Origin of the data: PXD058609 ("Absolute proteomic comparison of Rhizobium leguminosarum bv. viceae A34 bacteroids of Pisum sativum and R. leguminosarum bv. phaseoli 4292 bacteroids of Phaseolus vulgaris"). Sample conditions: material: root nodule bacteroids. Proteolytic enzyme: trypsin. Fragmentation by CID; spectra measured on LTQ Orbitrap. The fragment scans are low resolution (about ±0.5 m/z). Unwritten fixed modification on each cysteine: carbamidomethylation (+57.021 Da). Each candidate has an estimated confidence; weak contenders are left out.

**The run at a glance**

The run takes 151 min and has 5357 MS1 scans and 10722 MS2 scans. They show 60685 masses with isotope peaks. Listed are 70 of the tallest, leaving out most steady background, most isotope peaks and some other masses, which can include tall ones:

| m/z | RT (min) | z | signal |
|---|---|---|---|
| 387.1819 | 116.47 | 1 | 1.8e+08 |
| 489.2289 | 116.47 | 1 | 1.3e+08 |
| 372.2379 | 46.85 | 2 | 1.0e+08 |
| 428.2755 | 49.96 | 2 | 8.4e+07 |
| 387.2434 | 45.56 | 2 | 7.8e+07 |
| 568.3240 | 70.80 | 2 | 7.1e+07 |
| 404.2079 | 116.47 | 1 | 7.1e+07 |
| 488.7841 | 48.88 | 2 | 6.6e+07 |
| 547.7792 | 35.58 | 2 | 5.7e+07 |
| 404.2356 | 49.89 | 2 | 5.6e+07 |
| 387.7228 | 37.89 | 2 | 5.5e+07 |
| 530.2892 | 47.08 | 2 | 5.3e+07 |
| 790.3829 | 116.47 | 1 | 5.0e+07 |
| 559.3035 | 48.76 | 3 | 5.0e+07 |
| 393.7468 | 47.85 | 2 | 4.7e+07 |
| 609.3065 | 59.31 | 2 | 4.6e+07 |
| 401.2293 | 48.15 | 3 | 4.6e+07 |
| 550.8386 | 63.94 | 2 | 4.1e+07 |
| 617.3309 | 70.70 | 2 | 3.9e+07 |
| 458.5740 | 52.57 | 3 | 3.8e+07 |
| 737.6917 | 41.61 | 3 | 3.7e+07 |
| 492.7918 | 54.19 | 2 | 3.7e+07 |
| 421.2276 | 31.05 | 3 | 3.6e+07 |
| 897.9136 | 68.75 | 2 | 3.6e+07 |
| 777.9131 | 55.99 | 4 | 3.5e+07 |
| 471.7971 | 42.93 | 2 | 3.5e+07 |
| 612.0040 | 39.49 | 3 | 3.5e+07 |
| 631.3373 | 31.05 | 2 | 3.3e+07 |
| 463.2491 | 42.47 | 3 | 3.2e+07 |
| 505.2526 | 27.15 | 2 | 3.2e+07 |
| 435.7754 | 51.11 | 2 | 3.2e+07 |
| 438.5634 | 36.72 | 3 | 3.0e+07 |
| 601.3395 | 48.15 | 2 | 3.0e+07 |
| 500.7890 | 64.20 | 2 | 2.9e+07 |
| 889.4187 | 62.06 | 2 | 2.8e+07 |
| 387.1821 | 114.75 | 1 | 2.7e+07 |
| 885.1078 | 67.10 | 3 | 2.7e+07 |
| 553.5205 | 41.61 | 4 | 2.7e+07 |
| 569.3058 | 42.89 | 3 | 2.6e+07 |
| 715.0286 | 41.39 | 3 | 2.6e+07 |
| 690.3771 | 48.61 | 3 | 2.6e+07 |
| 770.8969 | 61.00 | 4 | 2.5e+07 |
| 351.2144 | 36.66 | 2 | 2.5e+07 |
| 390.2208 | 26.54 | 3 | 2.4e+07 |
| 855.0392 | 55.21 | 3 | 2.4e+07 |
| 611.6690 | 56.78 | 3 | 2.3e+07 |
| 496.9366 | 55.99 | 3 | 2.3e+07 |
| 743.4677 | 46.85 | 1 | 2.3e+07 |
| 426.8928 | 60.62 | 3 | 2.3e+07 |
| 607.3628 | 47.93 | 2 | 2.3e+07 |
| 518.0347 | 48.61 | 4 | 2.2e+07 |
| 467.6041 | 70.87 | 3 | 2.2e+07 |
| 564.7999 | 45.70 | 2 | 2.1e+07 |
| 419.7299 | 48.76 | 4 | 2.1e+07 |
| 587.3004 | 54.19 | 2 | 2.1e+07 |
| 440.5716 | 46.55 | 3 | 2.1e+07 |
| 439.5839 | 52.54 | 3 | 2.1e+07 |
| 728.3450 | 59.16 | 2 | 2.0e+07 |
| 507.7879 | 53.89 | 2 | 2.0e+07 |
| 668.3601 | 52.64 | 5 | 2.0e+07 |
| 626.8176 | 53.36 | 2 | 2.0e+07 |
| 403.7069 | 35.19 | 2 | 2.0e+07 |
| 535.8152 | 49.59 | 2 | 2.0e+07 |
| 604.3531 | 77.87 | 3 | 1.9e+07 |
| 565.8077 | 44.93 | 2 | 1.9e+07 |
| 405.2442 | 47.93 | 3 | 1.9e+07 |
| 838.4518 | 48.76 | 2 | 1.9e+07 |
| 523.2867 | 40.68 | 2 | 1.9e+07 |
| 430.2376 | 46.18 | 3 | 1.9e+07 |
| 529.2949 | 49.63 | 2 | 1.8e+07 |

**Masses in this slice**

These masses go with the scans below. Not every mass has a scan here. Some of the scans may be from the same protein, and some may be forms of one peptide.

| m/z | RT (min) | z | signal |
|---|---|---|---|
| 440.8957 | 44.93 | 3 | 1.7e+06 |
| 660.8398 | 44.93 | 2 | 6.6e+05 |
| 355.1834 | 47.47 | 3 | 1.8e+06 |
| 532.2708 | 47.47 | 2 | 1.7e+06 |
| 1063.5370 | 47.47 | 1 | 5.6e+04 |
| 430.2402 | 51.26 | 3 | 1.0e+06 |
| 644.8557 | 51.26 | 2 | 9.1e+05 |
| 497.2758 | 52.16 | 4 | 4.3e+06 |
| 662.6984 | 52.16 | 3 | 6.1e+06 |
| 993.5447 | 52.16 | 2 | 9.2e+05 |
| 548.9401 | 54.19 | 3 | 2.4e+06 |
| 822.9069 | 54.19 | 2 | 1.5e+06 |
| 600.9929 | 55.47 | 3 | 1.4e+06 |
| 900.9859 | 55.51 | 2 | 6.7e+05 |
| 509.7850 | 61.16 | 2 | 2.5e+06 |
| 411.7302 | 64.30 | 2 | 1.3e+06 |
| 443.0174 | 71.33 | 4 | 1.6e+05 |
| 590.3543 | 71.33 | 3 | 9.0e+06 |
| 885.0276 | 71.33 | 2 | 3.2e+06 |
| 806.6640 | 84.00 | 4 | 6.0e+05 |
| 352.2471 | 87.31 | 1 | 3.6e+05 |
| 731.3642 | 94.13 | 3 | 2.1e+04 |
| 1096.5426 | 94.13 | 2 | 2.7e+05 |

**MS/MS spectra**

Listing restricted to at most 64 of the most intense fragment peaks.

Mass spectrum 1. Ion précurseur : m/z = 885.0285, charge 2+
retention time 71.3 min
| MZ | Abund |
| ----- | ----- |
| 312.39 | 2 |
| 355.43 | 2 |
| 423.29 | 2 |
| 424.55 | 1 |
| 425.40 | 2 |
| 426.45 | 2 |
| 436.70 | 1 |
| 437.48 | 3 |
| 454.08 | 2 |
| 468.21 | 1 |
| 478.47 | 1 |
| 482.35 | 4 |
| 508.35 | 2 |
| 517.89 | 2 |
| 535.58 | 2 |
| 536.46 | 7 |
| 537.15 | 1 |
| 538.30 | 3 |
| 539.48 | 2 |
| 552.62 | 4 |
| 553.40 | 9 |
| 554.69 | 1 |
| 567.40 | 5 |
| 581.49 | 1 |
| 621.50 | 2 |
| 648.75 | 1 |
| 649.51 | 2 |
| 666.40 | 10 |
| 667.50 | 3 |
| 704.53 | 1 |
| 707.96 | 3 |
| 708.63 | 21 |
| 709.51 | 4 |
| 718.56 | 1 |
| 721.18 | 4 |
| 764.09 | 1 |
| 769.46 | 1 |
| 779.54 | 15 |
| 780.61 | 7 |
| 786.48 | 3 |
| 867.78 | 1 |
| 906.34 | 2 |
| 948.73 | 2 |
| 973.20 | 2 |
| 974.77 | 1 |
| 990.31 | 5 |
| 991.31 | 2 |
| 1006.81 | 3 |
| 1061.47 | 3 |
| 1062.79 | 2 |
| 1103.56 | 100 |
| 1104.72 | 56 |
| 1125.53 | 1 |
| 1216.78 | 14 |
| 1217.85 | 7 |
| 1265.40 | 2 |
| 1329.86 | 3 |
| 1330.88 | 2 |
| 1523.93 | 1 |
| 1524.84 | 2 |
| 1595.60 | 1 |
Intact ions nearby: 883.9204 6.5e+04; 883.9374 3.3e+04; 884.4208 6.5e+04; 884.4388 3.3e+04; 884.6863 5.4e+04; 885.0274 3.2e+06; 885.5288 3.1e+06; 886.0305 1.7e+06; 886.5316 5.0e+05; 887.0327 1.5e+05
Putative peptide: VVIQLLPQVAPEHVAR (secure)
Protein: Peptidylprolyl isomerase (A4A59_010295, A0ACD5FAG5)
Identified fragments: 1103.56 -> y10; 1104.72 -> y10 13C; 708.63 -> y6; 779.54 -> y7; 1216.78 -> y11; 666.40 -> b6; 553.40 -> b5; 536.46 -> b5-17; 1217.85 -> y11 13C; 780.61 -> y7 13C; 482.35 -> y4; 552.62 -> y10(2+); 709.51 -> y6 13C; 1061.47 -> b10; 667.50 -> b6 13C; 1006.81 -> y9; 1329.86 -> y12; 1330.88 -> y12 13C

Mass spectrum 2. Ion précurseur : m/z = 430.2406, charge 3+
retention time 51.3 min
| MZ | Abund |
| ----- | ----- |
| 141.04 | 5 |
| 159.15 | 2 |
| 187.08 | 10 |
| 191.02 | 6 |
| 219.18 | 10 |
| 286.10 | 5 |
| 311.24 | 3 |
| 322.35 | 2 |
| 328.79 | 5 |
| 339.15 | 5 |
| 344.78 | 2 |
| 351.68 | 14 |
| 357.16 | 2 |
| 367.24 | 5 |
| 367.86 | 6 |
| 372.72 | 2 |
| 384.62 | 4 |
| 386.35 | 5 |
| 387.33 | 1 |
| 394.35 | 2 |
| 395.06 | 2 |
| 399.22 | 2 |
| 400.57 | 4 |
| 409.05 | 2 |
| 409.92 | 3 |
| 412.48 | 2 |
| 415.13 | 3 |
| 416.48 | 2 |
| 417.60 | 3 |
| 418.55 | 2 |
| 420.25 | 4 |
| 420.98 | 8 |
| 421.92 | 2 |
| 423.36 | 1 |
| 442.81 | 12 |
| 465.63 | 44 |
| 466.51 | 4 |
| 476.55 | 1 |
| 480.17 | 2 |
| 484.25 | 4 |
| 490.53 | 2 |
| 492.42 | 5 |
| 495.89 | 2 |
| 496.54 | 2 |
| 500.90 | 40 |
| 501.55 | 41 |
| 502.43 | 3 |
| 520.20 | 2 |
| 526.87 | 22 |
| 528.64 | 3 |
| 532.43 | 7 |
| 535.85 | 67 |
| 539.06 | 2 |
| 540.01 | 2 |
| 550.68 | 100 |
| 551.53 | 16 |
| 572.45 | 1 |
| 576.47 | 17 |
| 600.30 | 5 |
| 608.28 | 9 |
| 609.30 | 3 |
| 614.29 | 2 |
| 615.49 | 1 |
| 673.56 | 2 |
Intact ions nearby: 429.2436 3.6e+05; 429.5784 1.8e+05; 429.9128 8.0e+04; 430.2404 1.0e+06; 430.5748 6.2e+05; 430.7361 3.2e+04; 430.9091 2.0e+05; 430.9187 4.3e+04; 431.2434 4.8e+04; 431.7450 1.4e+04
Putative peptide: AFSVLDGAKPQR (secure)
Protein: Uncharacterized protein (GGE66_006744, A0A7W7E425)
Identified fragments: 535.85 -> y10(2+); 526.87 -> y10-18(2+); 351.68 -> y10-18(3+); 442.81 -> y8(2+); 219.18 -> b2; 286.10 -> y2-17; 386.35 -> y7(2+); 492.42 -> y9(2+)

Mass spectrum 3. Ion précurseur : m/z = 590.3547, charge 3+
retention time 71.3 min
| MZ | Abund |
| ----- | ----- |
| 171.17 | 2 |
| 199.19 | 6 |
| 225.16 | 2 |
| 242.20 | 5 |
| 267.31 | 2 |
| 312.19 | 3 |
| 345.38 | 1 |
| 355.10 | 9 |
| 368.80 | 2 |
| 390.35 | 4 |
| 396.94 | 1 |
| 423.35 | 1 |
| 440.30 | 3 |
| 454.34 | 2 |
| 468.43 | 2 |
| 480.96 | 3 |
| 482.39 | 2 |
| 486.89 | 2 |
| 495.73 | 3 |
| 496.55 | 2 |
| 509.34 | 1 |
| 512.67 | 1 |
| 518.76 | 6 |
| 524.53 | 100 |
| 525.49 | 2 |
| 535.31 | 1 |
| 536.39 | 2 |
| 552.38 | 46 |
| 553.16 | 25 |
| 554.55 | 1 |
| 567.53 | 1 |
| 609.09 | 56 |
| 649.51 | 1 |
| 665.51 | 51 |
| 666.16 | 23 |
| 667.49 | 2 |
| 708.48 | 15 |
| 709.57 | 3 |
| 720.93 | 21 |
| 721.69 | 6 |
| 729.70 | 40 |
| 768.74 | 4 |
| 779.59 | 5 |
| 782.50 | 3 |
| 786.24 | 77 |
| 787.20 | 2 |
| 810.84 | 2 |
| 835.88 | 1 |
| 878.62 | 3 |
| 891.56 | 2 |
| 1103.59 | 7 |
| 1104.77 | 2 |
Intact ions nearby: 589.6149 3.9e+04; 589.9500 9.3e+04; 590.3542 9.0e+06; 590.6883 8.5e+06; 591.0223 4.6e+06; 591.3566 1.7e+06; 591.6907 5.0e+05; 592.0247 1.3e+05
Same neutral mass as scan 1, in a different charge state and at about the same time. Recurring here: that scan's y6, y7, y10 and y10(2+).
Putative peptide: VVIQLLPQVAPEHVAR (secure)
Protein: Peptidylprolyl isomerase (A4A59_010295, A0ACD5FAG5)
Identified fragments: 524.53 -> y14(3+); 786.24 -> y14(2+); 609.09 -> y11(2+); 665.51 -> y12(2+); 552.38 -> y10(2+); 729.70 -> y13(2+); 708.48 -> y6; 355.10 -> y6(2+); 1103.59 -> y10; 199.19 -> b2; 779.59 -> y7; 390.35 -> y7(2+); 440.30 -> b4; 312.19 -> b3; 878.62 -> y8; 709.57 -> y6 13C; 1104.77 -> y10 13C; 891.56 -> b8; 536.39 -> b5-17

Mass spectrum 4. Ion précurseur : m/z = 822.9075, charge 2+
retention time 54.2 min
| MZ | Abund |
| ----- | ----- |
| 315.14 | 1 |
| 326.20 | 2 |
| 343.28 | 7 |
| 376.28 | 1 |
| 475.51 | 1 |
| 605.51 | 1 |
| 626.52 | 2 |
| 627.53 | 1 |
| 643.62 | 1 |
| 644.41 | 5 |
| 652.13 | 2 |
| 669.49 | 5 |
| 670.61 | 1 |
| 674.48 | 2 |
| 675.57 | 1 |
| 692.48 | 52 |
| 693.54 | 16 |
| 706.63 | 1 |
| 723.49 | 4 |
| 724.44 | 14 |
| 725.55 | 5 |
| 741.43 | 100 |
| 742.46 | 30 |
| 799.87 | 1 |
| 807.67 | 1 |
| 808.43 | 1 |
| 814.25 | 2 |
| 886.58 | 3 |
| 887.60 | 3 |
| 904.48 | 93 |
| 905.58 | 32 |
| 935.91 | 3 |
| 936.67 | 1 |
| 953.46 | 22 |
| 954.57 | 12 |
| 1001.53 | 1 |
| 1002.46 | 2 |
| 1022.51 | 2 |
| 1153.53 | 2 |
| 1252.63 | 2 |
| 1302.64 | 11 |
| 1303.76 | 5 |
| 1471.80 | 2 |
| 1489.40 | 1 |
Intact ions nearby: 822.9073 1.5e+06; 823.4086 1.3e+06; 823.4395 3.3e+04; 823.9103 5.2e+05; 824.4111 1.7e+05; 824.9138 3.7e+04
Putative peptide: RGEPVSDPDSIVSMR (secure)
Protein: Peptidylprolyl isomerase (A4A59_010295, A0ACD5FAG5)
Identified fragments: 741.43 -> b7; 904.48 -> y8; 692.48 -> y6; 905.58 -> y8 13C; 742.46 -> b7 13C; 953.46 -> b9; 693.54 -> y6 13C; 724.44 -> b7-17; 954.57 -> b9 13C; 1302.64 -> y12; 343.28 -> b3; 1303.76 -> y12 13C; 725.55 -> b7-17 13C; 723.49 -> b7-18; 886.58 -> y8-18; 1153.53 -> b11; 1252.63 -> b12; 1022.51 -> b10-18; 326.20 -> b3-17; 1001.53 -> y9-18

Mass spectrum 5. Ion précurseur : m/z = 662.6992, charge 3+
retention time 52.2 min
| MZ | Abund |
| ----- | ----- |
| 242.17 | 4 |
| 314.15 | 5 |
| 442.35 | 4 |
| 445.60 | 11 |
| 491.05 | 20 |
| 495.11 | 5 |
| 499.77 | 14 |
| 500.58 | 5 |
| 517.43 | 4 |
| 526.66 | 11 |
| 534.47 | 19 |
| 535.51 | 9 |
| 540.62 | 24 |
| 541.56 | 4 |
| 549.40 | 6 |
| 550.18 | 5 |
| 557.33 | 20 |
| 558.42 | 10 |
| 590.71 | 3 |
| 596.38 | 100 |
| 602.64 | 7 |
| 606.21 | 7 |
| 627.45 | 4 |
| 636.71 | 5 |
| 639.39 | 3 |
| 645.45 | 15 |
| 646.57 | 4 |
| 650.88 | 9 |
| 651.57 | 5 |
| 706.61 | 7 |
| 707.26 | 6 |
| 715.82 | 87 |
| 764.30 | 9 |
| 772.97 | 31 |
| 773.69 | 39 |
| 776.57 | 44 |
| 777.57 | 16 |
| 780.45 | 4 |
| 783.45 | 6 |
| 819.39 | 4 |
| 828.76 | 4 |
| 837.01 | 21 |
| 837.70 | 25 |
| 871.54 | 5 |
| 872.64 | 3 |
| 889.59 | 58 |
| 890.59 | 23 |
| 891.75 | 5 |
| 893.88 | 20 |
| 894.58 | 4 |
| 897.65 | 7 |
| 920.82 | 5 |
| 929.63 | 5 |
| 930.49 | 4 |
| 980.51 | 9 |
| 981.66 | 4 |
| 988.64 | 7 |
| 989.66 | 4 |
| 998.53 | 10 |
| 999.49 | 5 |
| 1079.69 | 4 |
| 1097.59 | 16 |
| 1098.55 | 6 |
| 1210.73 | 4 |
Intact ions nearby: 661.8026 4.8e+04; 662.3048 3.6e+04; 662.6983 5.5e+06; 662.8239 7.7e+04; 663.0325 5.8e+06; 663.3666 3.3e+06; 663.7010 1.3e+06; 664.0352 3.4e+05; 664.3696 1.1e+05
Putative peptide: AEIKDPENTVILETTKGK (secure)
Protein: Peptidylprolyl isomerase (A4A59_010295, A0ACD5FAG5)
Identified fragments: 596.38 -> y16(3+); 715.82 -> y13(2+); 889.59 -> y8; 776.57 -> y7; 772.97 -> y14(2+); 540.62 -> b10-18(2+) or b10-17(2+); 890.59 -> y8 13C; 837.01 -> y15(2+); 893.88 -> y16(2+); 491.05 -> b9-18(2+); 557.33 -> b5; 534.47 -> y5; 1097.59 -> b10; 645.45 -> y6-18; 499.77 -> b9(2+); 998.53 -> b9; 980.51 -> b9-18; 535.51 -> y5 13C; 988.64 -> y9; 549.40 -> b10(2+); 783.45 -> b7; 1098.55 -> b10 13C; 871.54 -> y8-18; 999.49 -> b9 13C; 314.15 -> b3; 1210.73 -> b11; 981.66 -> b9-18 13C; 517.43 -> y5-17; 442.35 -> b4; 989.66 -> y9 13C; 646.57 -> y6-18 13C

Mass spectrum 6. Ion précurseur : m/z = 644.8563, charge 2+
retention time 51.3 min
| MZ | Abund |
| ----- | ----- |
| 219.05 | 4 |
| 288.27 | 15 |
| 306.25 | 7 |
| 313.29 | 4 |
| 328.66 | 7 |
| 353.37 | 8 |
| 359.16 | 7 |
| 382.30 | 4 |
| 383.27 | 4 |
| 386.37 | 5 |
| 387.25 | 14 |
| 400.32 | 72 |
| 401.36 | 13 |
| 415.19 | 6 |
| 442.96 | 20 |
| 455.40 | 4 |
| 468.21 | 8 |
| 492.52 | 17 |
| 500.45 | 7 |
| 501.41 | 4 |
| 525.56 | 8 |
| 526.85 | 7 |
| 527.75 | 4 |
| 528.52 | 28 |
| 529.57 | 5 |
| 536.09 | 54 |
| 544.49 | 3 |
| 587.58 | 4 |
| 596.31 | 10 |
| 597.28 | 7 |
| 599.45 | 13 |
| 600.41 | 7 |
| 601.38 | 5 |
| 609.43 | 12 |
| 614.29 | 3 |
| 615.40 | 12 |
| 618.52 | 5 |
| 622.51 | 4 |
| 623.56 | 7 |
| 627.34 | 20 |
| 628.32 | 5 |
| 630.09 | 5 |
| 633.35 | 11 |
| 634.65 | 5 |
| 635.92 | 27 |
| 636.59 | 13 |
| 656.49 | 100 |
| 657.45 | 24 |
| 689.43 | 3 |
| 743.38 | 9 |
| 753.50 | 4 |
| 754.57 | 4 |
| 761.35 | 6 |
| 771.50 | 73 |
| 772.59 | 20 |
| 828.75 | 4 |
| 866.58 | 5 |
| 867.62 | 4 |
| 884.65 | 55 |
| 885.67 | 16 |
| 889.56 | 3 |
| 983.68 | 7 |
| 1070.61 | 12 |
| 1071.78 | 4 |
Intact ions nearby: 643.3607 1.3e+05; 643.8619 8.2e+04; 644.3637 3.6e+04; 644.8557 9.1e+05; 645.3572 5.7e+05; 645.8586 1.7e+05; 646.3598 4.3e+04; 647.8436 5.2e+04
Same neutral mass as scan 2, at another charge and at about the same time. Shared peaks include scan 2's b2, y7(2+), y8(2+), y9(2+) and y10(2+).
Putative peptide: AFSVLDGAKPQR (secure)
Protein: Uncharacterized protein (GGE66_006744, A0A7W7E425)
Identified fragments: 656.49 -> y6; 771.50 -> y7; 400.32 -> y3; 884.65 -> y8; 536.09 -> y10(2+); 528.52 -> y4; 635.92 -> p-18(2+); 657.45 -> y6 13C; 442.96 -> y8(2+); 772.59 -> y7 13C; 492.52 -> y9(2+); 885.67 -> y8 13C; 288.27 -> b3-18; 387.25 -> b4-18; 599.45 -> y5; 401.36 -> y3 13C; 615.40 -> b6-18; 1070.61 -> y10; 609.43 -> y11(2+); 633.35 -> b6; 743.38 -> b8-18; 983.68 -> y9; 500.45 -> b5-18; 306.25 -> b3; 600.41 -> y5 13C; 761.35 -> b8; 386.37 -> y7(2+); 866.58 -> y8-18; 529.57 -> y4 13C; 382.30 -> y3-18; 753.50 -> y7-18; 1071.78 -> y10 13C; 219.05 -> b2; 889.56 -> b9

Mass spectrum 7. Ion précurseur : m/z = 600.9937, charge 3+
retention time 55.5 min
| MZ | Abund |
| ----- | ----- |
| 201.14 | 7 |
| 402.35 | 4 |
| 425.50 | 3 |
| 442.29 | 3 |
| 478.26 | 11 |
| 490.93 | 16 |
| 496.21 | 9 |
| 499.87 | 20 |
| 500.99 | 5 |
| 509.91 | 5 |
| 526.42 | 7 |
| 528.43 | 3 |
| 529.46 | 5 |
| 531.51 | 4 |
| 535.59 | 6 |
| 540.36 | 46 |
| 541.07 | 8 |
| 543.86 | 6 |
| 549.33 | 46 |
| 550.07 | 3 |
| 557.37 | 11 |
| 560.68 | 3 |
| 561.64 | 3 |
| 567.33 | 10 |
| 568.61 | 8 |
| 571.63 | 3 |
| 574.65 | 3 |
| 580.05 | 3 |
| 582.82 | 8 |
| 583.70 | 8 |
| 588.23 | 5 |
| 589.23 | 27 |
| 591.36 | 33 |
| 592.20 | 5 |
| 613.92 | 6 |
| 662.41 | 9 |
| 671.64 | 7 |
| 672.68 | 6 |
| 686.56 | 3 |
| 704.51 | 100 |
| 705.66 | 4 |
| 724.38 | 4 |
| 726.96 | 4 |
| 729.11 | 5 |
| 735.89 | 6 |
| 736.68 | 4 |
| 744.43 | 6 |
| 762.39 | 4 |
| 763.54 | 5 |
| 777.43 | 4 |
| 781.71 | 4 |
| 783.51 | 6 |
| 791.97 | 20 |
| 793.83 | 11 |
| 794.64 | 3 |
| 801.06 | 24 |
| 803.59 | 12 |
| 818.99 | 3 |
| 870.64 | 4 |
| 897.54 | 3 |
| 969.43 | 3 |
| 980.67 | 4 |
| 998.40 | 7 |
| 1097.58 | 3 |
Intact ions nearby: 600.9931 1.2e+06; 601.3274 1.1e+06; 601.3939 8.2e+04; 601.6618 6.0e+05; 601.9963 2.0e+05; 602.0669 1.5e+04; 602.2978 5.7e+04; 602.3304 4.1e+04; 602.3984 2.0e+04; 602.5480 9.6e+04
Compared with scan 5, this peptide measures about 185.12 Da lighter. Recurring here: that scan's b4, b5, b7, b9(2+), b10 and b10(2+). Moved by the same mass, divided by the ion's charge: that scan's y7 to 591.36 (y5 here), y8 to 704.51 (y6 here), y9 to 803.59 (y7 here), y15(2+) to 744.43 (y13(2+) here), y16(2+) to 801.06 (y14(2+) here).
Putative peptide: AEIKDPENTVILETTK (secure)
Protein: Peptidylprolyl isomerase (A4A59_010295, A0ACD5FAG5)
Identified fragments: 704.51 -> y6; 540.36 -> b5-17 or b10-18(2+); 549.33 -> b10(2+); 591.36 -> y5; 801.06 -> y14(2+); 499.87 -> b9(2+); 791.97 -> y14-18(2+); 490.93 -> b9-18(2+) or y13-18(3+); 803.59 -> y7; 478.26 -> y4; 557.37 -> b5; 662.41 -> b12(2+); 201.14 -> b2; 783.51 -> b7; 744.43 -> y13(2+); 592.20 -> y5 13C; 509.91 -> y9(2+); 705.66 -> y6 13C; 777.43 -> b14(2+); 726.96 -> b13(2+); 442.29 -> b4; 1097.58 -> b10; 897.54 -> b8

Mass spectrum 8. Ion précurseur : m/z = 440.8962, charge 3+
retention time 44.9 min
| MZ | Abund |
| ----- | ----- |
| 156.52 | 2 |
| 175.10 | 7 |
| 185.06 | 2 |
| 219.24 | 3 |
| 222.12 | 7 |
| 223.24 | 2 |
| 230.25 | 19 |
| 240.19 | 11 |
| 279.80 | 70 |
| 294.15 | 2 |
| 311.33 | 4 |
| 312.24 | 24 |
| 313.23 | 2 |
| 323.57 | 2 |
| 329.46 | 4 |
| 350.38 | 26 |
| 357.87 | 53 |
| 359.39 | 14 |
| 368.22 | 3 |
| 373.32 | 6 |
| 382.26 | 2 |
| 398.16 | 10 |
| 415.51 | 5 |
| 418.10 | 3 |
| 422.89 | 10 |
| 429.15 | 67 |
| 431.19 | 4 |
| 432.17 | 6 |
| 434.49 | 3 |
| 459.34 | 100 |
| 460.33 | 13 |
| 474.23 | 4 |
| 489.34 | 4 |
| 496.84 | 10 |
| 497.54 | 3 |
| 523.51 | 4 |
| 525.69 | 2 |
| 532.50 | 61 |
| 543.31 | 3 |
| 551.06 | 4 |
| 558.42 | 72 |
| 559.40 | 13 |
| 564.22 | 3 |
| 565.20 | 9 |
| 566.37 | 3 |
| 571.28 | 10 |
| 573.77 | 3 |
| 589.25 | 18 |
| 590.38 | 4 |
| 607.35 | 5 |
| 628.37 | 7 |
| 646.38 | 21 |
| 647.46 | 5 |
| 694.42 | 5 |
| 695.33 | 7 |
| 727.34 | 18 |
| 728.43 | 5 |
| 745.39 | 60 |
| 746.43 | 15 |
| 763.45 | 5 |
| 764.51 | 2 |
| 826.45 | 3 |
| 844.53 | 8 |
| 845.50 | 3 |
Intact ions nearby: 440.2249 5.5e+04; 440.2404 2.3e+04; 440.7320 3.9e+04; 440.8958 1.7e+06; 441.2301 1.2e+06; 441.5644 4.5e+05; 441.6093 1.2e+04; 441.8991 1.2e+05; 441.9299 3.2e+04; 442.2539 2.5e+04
Putative peptide: EKAYDGVVFHR (secure)
Protein: Peptidylprolyl isomerase (A4A59_010295, A0ACD5FAG5)
Identified fragments: 459.34 -> y3; 558.42 -> y4; 279.80 -> y4(2+); 532.50 -> y9(2+); 745.39 -> b7-18; 357.87 -> y6(2+); 312.24 -> y2; 646.38 -> b6-18; 230.25 -> a2 or y3(2+); 589.25 -> b5-18; 746.43 -> b7-18 13C; 460.33 -> y3 13C; 559.40 -> y4 13C; 240.19 -> b2-18; 398.16 -> y10(3+); 422.89 -> b8-18(2+); 565.20 -> b10-18(2+) or b10-17(2+); 175.10 -> y1; 647.46 -> b6-18 13C; 415.51 -> y7(2+); 763.45 -> b7; 607.35 -> b5; 590.38 -> b5-18 13C; 764.51 -> b7 13C; 382.26 -> b7(2+)

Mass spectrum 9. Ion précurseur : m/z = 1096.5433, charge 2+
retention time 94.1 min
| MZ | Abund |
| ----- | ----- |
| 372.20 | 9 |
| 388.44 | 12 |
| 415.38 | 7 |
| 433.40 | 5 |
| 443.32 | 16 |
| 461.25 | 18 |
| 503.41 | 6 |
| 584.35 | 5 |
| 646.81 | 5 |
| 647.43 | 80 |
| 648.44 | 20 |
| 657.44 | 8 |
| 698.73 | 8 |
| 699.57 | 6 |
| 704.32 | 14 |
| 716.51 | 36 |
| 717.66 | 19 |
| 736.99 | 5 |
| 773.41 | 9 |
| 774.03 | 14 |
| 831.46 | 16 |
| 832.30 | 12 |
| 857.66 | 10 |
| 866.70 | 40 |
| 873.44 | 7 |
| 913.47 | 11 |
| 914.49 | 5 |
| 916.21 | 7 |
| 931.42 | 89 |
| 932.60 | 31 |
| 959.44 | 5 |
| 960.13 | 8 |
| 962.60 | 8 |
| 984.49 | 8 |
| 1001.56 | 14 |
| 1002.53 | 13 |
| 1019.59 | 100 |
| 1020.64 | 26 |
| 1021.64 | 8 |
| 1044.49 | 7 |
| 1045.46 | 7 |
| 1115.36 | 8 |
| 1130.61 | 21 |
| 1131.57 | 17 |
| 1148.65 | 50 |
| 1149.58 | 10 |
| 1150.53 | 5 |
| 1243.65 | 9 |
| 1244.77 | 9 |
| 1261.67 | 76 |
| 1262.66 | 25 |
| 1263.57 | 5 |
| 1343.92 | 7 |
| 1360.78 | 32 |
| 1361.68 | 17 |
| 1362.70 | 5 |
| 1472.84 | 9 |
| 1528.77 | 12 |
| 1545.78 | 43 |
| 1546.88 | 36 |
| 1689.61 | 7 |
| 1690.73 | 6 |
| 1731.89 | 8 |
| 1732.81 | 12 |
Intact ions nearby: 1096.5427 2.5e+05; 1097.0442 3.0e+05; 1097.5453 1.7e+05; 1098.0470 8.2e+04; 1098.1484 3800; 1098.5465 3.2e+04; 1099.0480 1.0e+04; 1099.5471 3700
Putative peptide: [Gln->pyro-Glu]-QYSVWGQVIEGMDNVDKIK (secure)
Protein: Peptidylprolyl isomerase (A4A59_010295, A0ACD5FAG5)
Identified fragments: 1019.59 -> y9; 931.42 -> b8; 647.43 -> b5; 1261.67 -> y11; 1148.65 -> y10; 1545.78 -> y14; 866.70 -> y15(2+); 1546.88 -> y14 13C; 716.51 -> y6; 1360.78 -> y12; 932.60 -> b8 13C; 1020.64 -> y9 13C; 1262.66 -> y11 13C; 1130.61 -> y10-18; 648.44 -> b5 13C; 717.66 -> y6 13C; 461.25 -> b4; 1361.68 -> b12; 831.46 -> y7; 443.32 -> b4-18; 704.32 -> b6; 1001.56 -> y9-18; 1528.77 -> y14-17; 388.44 -> y3; 913.47 -> b8-18; 1149.58 -> y10 13C; 857.66 -> y15-18(2+); 1243.65 -> y11-18; 1244.77 -> y11-18 13C; 773.41 -> y14(2+); 962.60 -> y8; 1731.89 -> y15; 916.21 -> y16(2+); 1044.49 -> b9; 503.41 -> y4; 433.40 -> a4; 1362.70 -> b12 13C; 959.44 -> y17(2+); 584.35 -> y5-18

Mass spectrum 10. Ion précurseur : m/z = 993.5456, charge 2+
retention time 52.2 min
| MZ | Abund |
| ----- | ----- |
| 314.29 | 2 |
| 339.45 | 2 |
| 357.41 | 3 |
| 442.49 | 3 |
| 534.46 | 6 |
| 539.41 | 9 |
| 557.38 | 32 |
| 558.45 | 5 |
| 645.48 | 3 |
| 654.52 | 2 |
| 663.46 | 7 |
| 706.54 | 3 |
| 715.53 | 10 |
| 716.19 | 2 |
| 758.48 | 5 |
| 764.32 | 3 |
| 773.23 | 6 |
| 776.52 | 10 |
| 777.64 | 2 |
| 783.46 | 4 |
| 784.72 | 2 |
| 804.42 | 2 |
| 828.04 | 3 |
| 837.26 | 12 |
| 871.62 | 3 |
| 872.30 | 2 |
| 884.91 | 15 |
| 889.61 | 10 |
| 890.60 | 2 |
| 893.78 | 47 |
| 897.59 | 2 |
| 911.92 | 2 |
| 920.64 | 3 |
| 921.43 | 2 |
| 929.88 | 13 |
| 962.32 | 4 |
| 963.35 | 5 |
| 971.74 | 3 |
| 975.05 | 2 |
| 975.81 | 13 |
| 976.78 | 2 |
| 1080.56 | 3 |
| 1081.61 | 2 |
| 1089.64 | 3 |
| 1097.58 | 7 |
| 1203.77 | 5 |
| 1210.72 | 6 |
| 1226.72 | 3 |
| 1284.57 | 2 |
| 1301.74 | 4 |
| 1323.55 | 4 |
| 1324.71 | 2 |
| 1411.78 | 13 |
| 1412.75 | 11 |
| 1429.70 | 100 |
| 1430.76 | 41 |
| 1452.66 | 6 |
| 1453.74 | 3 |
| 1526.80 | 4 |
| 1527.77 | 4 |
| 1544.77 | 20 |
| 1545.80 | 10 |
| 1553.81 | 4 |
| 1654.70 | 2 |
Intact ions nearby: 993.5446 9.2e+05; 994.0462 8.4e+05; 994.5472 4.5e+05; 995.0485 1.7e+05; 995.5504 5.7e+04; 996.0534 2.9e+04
Same neutral mass as scan 5, at another charge and at about the same time. Recurring here: that scan's b10, b11, y5, y7, y8, y13(2+), y15(2+) and y16(2+).
Putative peptide: AEIKDPENTVILETTKGK (secure)
Protein: Peptidylprolyl isomerase (A4A59_010295, A0ACD5FAG5)
Identified fragments: 1429.70 -> y13; 893.78 -> y16(2+); 1430.76 -> y13 13C; 557.38 -> b5; 1544.77 -> y14; 1411.78 -> y13-18; 837.26 -> y15(2+); 1412.75 -> y13-18 13C; 715.53 -> y13(2+); 889.61 -> y8; 776.52 -> y7; 1545.80 -> y14 13C; 539.41 -> b5-18; 1097.58 -> b10; 663.46 -> y6; 1210.72 -> b11; 534.46 -> y5; 1203.77 -> y11; 558.45 -> b5 13C; 758.48 -> y7-18; 783.46 -> b7; 1527.77 -> y14-17; 1526.80 -> y14-18; 1553.81 -> b14; 1089.64 -> y10; 971.74 -> y9-17; 871.62 -> y8-18; 645.48 -> y6-18; 1080.56 -> b10-17; 777.64 -> y7 13C; 654.52 -> b6; 890.60 -> y8 13C; 897.59 -> b8; 1081.61 -> b10-17 13C

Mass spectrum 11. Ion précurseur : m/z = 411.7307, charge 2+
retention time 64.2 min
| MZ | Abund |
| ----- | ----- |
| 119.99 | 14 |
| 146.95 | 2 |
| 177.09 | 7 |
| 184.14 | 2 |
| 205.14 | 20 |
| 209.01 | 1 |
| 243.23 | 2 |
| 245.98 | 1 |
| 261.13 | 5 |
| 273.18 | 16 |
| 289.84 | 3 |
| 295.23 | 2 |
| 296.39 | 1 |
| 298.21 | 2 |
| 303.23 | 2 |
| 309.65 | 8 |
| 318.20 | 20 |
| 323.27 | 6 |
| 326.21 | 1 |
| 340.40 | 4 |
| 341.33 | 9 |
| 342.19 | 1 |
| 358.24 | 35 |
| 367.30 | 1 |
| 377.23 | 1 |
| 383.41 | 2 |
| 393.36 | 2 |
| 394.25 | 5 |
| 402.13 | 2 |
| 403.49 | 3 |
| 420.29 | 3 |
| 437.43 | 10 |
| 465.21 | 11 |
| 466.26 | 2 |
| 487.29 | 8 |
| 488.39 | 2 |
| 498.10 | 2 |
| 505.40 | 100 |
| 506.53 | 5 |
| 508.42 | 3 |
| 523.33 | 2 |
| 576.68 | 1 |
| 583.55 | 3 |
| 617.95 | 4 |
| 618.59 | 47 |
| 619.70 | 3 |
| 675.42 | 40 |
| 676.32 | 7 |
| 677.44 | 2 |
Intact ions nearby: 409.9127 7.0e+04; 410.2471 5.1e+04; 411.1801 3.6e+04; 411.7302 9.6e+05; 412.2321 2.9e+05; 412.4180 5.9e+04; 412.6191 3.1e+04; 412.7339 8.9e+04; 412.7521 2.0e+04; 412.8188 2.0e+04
Putative peptide: FGIFPNK (secure)
Protein: Uncharacterized protein (GGE66_006744, A0A7W7E425)
Identified fragments: 505.40 -> y4; 618.59 -> y5; 675.42 -> y6; 358.24 -> y3; 318.20 -> b3; 205.14 -> b2; 465.21 -> b4; 309.65 -> y5(2+); 487.29 -> y4-18; 177.09 -> a2; 506.53 -> y4 13C; 261.13 -> y2; 619.70 -> y5 13C; 466.26 -> b4 13C; 243.23 -> y2-18; 488.39 -> y4-18 13C

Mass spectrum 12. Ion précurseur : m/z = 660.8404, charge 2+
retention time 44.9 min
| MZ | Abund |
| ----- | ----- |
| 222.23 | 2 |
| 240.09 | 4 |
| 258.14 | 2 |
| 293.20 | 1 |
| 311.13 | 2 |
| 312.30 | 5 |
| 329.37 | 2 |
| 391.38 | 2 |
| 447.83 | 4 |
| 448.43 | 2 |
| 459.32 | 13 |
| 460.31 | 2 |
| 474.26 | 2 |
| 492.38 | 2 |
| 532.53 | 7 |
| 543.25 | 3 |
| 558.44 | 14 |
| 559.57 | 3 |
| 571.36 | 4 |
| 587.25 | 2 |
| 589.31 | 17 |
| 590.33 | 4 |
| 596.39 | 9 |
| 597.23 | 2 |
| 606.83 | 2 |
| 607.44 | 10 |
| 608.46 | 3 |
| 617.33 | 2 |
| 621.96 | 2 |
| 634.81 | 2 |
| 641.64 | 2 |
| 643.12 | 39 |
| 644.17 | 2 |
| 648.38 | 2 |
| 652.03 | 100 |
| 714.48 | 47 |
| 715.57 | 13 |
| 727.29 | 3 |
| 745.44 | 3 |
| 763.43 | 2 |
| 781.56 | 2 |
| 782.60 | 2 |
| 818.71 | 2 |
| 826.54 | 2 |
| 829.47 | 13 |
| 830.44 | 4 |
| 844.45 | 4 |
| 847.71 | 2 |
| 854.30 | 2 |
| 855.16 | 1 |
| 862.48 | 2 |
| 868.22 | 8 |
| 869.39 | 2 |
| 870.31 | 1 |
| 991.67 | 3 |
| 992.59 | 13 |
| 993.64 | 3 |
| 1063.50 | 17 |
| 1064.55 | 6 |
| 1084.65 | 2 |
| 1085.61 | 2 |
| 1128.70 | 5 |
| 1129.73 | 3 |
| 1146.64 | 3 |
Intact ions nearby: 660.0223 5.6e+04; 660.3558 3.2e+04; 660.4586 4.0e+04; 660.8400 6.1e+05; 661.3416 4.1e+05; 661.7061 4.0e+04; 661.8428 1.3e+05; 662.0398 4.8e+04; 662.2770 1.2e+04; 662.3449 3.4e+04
The same neutral mass as scan 8, in a different charge state and at about the same time. Recurring here: scan 8's b5, b7, y3, y4 and y9(2+).
Putative peptide: EKAYDGVVFHR (secure)
Protein: Peptidylprolyl isomerase (A4A59_010295, A0ACD5FAG5)
Identified fragments: 652.03 -> p-18(2+); 714.48 -> y6; 1063.50 -> y9; 589.31 -> b5-18; 558.44 -> y4; 459.32 -> y3; 715.57 -> y6 13C; 992.59 -> y8; 829.47 -> y7; 607.44 -> b5; 596.39 -> y10(2+); 532.53 -> y9(2+); 1064.55 -> y9 13C; 1128.70 -> b10-18; 830.44 -> y7 13C; 844.45 -> b8-18; 608.46 -> b5 13C; 993.64 -> y8 13C; 991.67 -> b9-18; 745.44 -> b7-18; 559.57 -> y4 13C; 1146.64 -> b10; 474.26 -> b4-18; 258.14 -> b2; 460.31 -> y3 13C; 763.43 -> b7; 862.48 -> b8

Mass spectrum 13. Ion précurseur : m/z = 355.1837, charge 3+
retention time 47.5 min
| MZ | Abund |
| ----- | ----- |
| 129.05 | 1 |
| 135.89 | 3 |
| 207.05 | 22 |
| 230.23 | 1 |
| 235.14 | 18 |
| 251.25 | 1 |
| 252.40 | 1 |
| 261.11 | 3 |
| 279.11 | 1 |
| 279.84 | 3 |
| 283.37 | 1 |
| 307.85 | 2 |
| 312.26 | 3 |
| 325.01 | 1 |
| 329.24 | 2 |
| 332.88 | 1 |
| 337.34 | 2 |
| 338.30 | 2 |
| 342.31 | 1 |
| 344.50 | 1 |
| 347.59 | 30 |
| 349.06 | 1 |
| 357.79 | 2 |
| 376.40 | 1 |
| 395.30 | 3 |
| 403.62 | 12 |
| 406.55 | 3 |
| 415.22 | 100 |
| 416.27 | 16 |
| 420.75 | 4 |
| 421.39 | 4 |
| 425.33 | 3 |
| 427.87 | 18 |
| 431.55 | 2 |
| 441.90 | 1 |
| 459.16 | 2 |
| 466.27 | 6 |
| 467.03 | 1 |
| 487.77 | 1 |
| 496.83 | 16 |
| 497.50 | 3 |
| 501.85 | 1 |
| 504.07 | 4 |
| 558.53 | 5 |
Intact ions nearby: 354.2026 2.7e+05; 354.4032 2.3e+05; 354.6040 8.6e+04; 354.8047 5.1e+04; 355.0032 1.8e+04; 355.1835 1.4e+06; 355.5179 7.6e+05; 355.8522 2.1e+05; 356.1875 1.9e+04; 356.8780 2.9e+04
Against scan 8, the neutral mass is about 257.14 Da lighter. Recurring here: scan 8's y2, y3, y4, y4(2+), y6(2+) and y7(2+).
Putative peptide: AYDGVVFHR (secure)
Protein: Peptidylprolyl isomerase (A4A59_010295, A0ACD5FAG5)
Identified fragments: 415.22 -> y7(2+); 207.05 -> a2; 235.14 -> b2; 496.83 -> y8(2+); 558.53 -> y4; 279.84 -> y4(2+); 312.26 -> y2; 459.16 -> y3; 357.79 -> y6(2+)

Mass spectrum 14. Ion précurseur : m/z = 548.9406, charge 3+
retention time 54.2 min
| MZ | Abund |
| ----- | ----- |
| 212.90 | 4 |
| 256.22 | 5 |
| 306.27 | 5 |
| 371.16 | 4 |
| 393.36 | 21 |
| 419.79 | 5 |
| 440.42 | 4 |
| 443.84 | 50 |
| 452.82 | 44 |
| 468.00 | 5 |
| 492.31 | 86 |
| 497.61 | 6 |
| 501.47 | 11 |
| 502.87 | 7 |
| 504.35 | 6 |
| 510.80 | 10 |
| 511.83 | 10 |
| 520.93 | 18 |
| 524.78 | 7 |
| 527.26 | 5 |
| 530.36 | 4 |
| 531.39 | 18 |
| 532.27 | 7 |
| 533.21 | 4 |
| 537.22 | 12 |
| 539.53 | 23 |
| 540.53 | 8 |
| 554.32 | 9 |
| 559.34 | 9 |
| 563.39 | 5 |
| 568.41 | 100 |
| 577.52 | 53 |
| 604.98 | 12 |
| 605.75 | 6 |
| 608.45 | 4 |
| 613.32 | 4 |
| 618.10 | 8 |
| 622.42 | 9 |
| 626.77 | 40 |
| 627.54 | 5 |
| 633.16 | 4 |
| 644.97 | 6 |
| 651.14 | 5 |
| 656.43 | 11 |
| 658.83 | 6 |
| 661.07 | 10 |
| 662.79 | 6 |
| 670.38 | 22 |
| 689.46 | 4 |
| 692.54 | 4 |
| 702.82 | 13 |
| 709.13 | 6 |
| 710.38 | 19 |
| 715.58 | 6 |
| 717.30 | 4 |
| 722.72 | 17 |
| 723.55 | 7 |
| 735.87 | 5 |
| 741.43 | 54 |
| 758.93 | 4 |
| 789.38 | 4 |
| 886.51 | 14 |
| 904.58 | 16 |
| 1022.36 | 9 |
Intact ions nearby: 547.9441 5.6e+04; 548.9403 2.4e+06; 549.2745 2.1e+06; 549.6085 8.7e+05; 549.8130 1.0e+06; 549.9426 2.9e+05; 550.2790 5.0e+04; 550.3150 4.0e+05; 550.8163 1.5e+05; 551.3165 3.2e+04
Same neutral mass as scan 4, at another charge and at about the same time. The peaks in common include scan 4's b7, y6 and y8.
Putative peptide: RGEPVSDPDSIVSMR (secure)
Protein: Peptidylprolyl isomerase (A4A59_010295, A0ACD5FAG5)
Identified fragments: 568.41 -> b11-18(2+); 492.31 -> y4; 741.43 -> b7; 577.52 -> b11(2+); 443.84 -> y8-18(2+); 452.82 -> y8(2+); 626.77 -> b12(2+); 539.53 -> b5; 670.38 -> b13(2+); 393.36 -> y3; 520.93 -> b10(2+); 904.58 -> y8; 886.51 -> y8-18; 501.47 -> y9-18(2+); 540.53 -> b5 13C; 419.79 -> b8(2+); 306.27 -> y2; 440.42 -> b4; 608.45 -> b6-18; 692.54 -> y6

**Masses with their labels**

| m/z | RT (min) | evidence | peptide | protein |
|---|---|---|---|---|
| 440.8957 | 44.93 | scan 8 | EKAYDGVVFHR | Peptidylprolyl isomerase (A0ACD5FAG5) |
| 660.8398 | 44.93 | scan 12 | EKAYDGVVFHR | Peptidylprolyl isomerase (A0ACD5FAG5) |
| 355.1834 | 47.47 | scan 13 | AYDGVVFHR | Peptidylprolyl isomerase (A0ACD5FAG5) |
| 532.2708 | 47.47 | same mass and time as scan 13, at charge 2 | AYDGVVFHR | Peptidylprolyl isomerase (A0ACD5FAG5) |
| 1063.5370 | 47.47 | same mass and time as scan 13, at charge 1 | AYDGVVFHR | Peptidylprolyl isomerase (A0ACD5FAG5) |
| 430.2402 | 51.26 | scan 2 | AFSVLDGAKPQR | Uncharacterized protein (A0A7W7E425) |
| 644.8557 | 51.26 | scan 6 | AFSVLDGAKPQR | Uncharacterized protein (A0A7W7E425) |
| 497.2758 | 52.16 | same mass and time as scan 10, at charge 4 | AEIKDPENTVILETTKGK | Peptidylprolyl isomerase (A0ACD5FAG5) |
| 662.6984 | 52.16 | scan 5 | AEIKDPENTVILETTKGK | Peptidylprolyl isomerase (A0ACD5FAG5) |
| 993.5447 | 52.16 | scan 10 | AEIKDPENTVILETTKGK | Peptidylprolyl isomerase (A0ACD5FAG5) |
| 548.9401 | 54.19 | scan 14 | RGEPVSDPDSIVSMR | Peptidylprolyl isomerase (A0ACD5FAG5) |
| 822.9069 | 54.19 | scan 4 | RGEPVSDPDSIVSMR | Peptidylprolyl isomerase (A0ACD5FAG5) |
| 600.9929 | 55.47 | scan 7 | AEIKDPENTVILETTK | Peptidylprolyl isomerase (A0ACD5FAG5) |
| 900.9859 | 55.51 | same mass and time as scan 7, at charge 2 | AEIKDPENTVILETTK | Peptidylprolyl isomerase (A0ACD5FAG5) |
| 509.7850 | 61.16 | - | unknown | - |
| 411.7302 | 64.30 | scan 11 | FGIFPNK | Uncharacterized protein (A0A7W7E425) |
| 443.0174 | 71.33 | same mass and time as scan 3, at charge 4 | VVIQLLPQVAPEHVAR | Peptidylprolyl isomerase (A0ACD5FAG5) |
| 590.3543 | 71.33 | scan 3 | VVIQLLPQVAPEHVAR | Peptidylprolyl isomerase (A0ACD5FAG5) |
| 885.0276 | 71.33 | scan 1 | VVIQLLPQVAPEHVAR | Peptidylprolyl isomerase (A0ACD5FAG5) |
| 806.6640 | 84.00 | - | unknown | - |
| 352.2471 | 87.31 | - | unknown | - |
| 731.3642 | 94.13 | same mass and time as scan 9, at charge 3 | [Gln->pyro-Glu]-QYSVWGQVIEGMDNVDKIK | Peptidylprolyl isomerase (A0ACD5FAG5) |
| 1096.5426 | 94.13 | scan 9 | [Gln->pyro-Glu]-QYSVWGQVIEGMDNVDKIK | Peptidylprolyl isomerase (A0ACD5FAG5) |

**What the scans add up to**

- Scans 1, 3, 4, 5, 7, 8, 9, 10, 12, 13 and 14: 7 peptides of Peptidylprolyl isomerase (A4A59_010295, A0ACD5FAG5). These scans cover residues 2-35, 42-52 and 131-164 of its 169 residues.
- Scans 2, 6 and 11: 2 peptides of Uncharacterized protein (GGE66_006744, A0A7W7E425). These scans cover residues 92-110 of its 151 residues.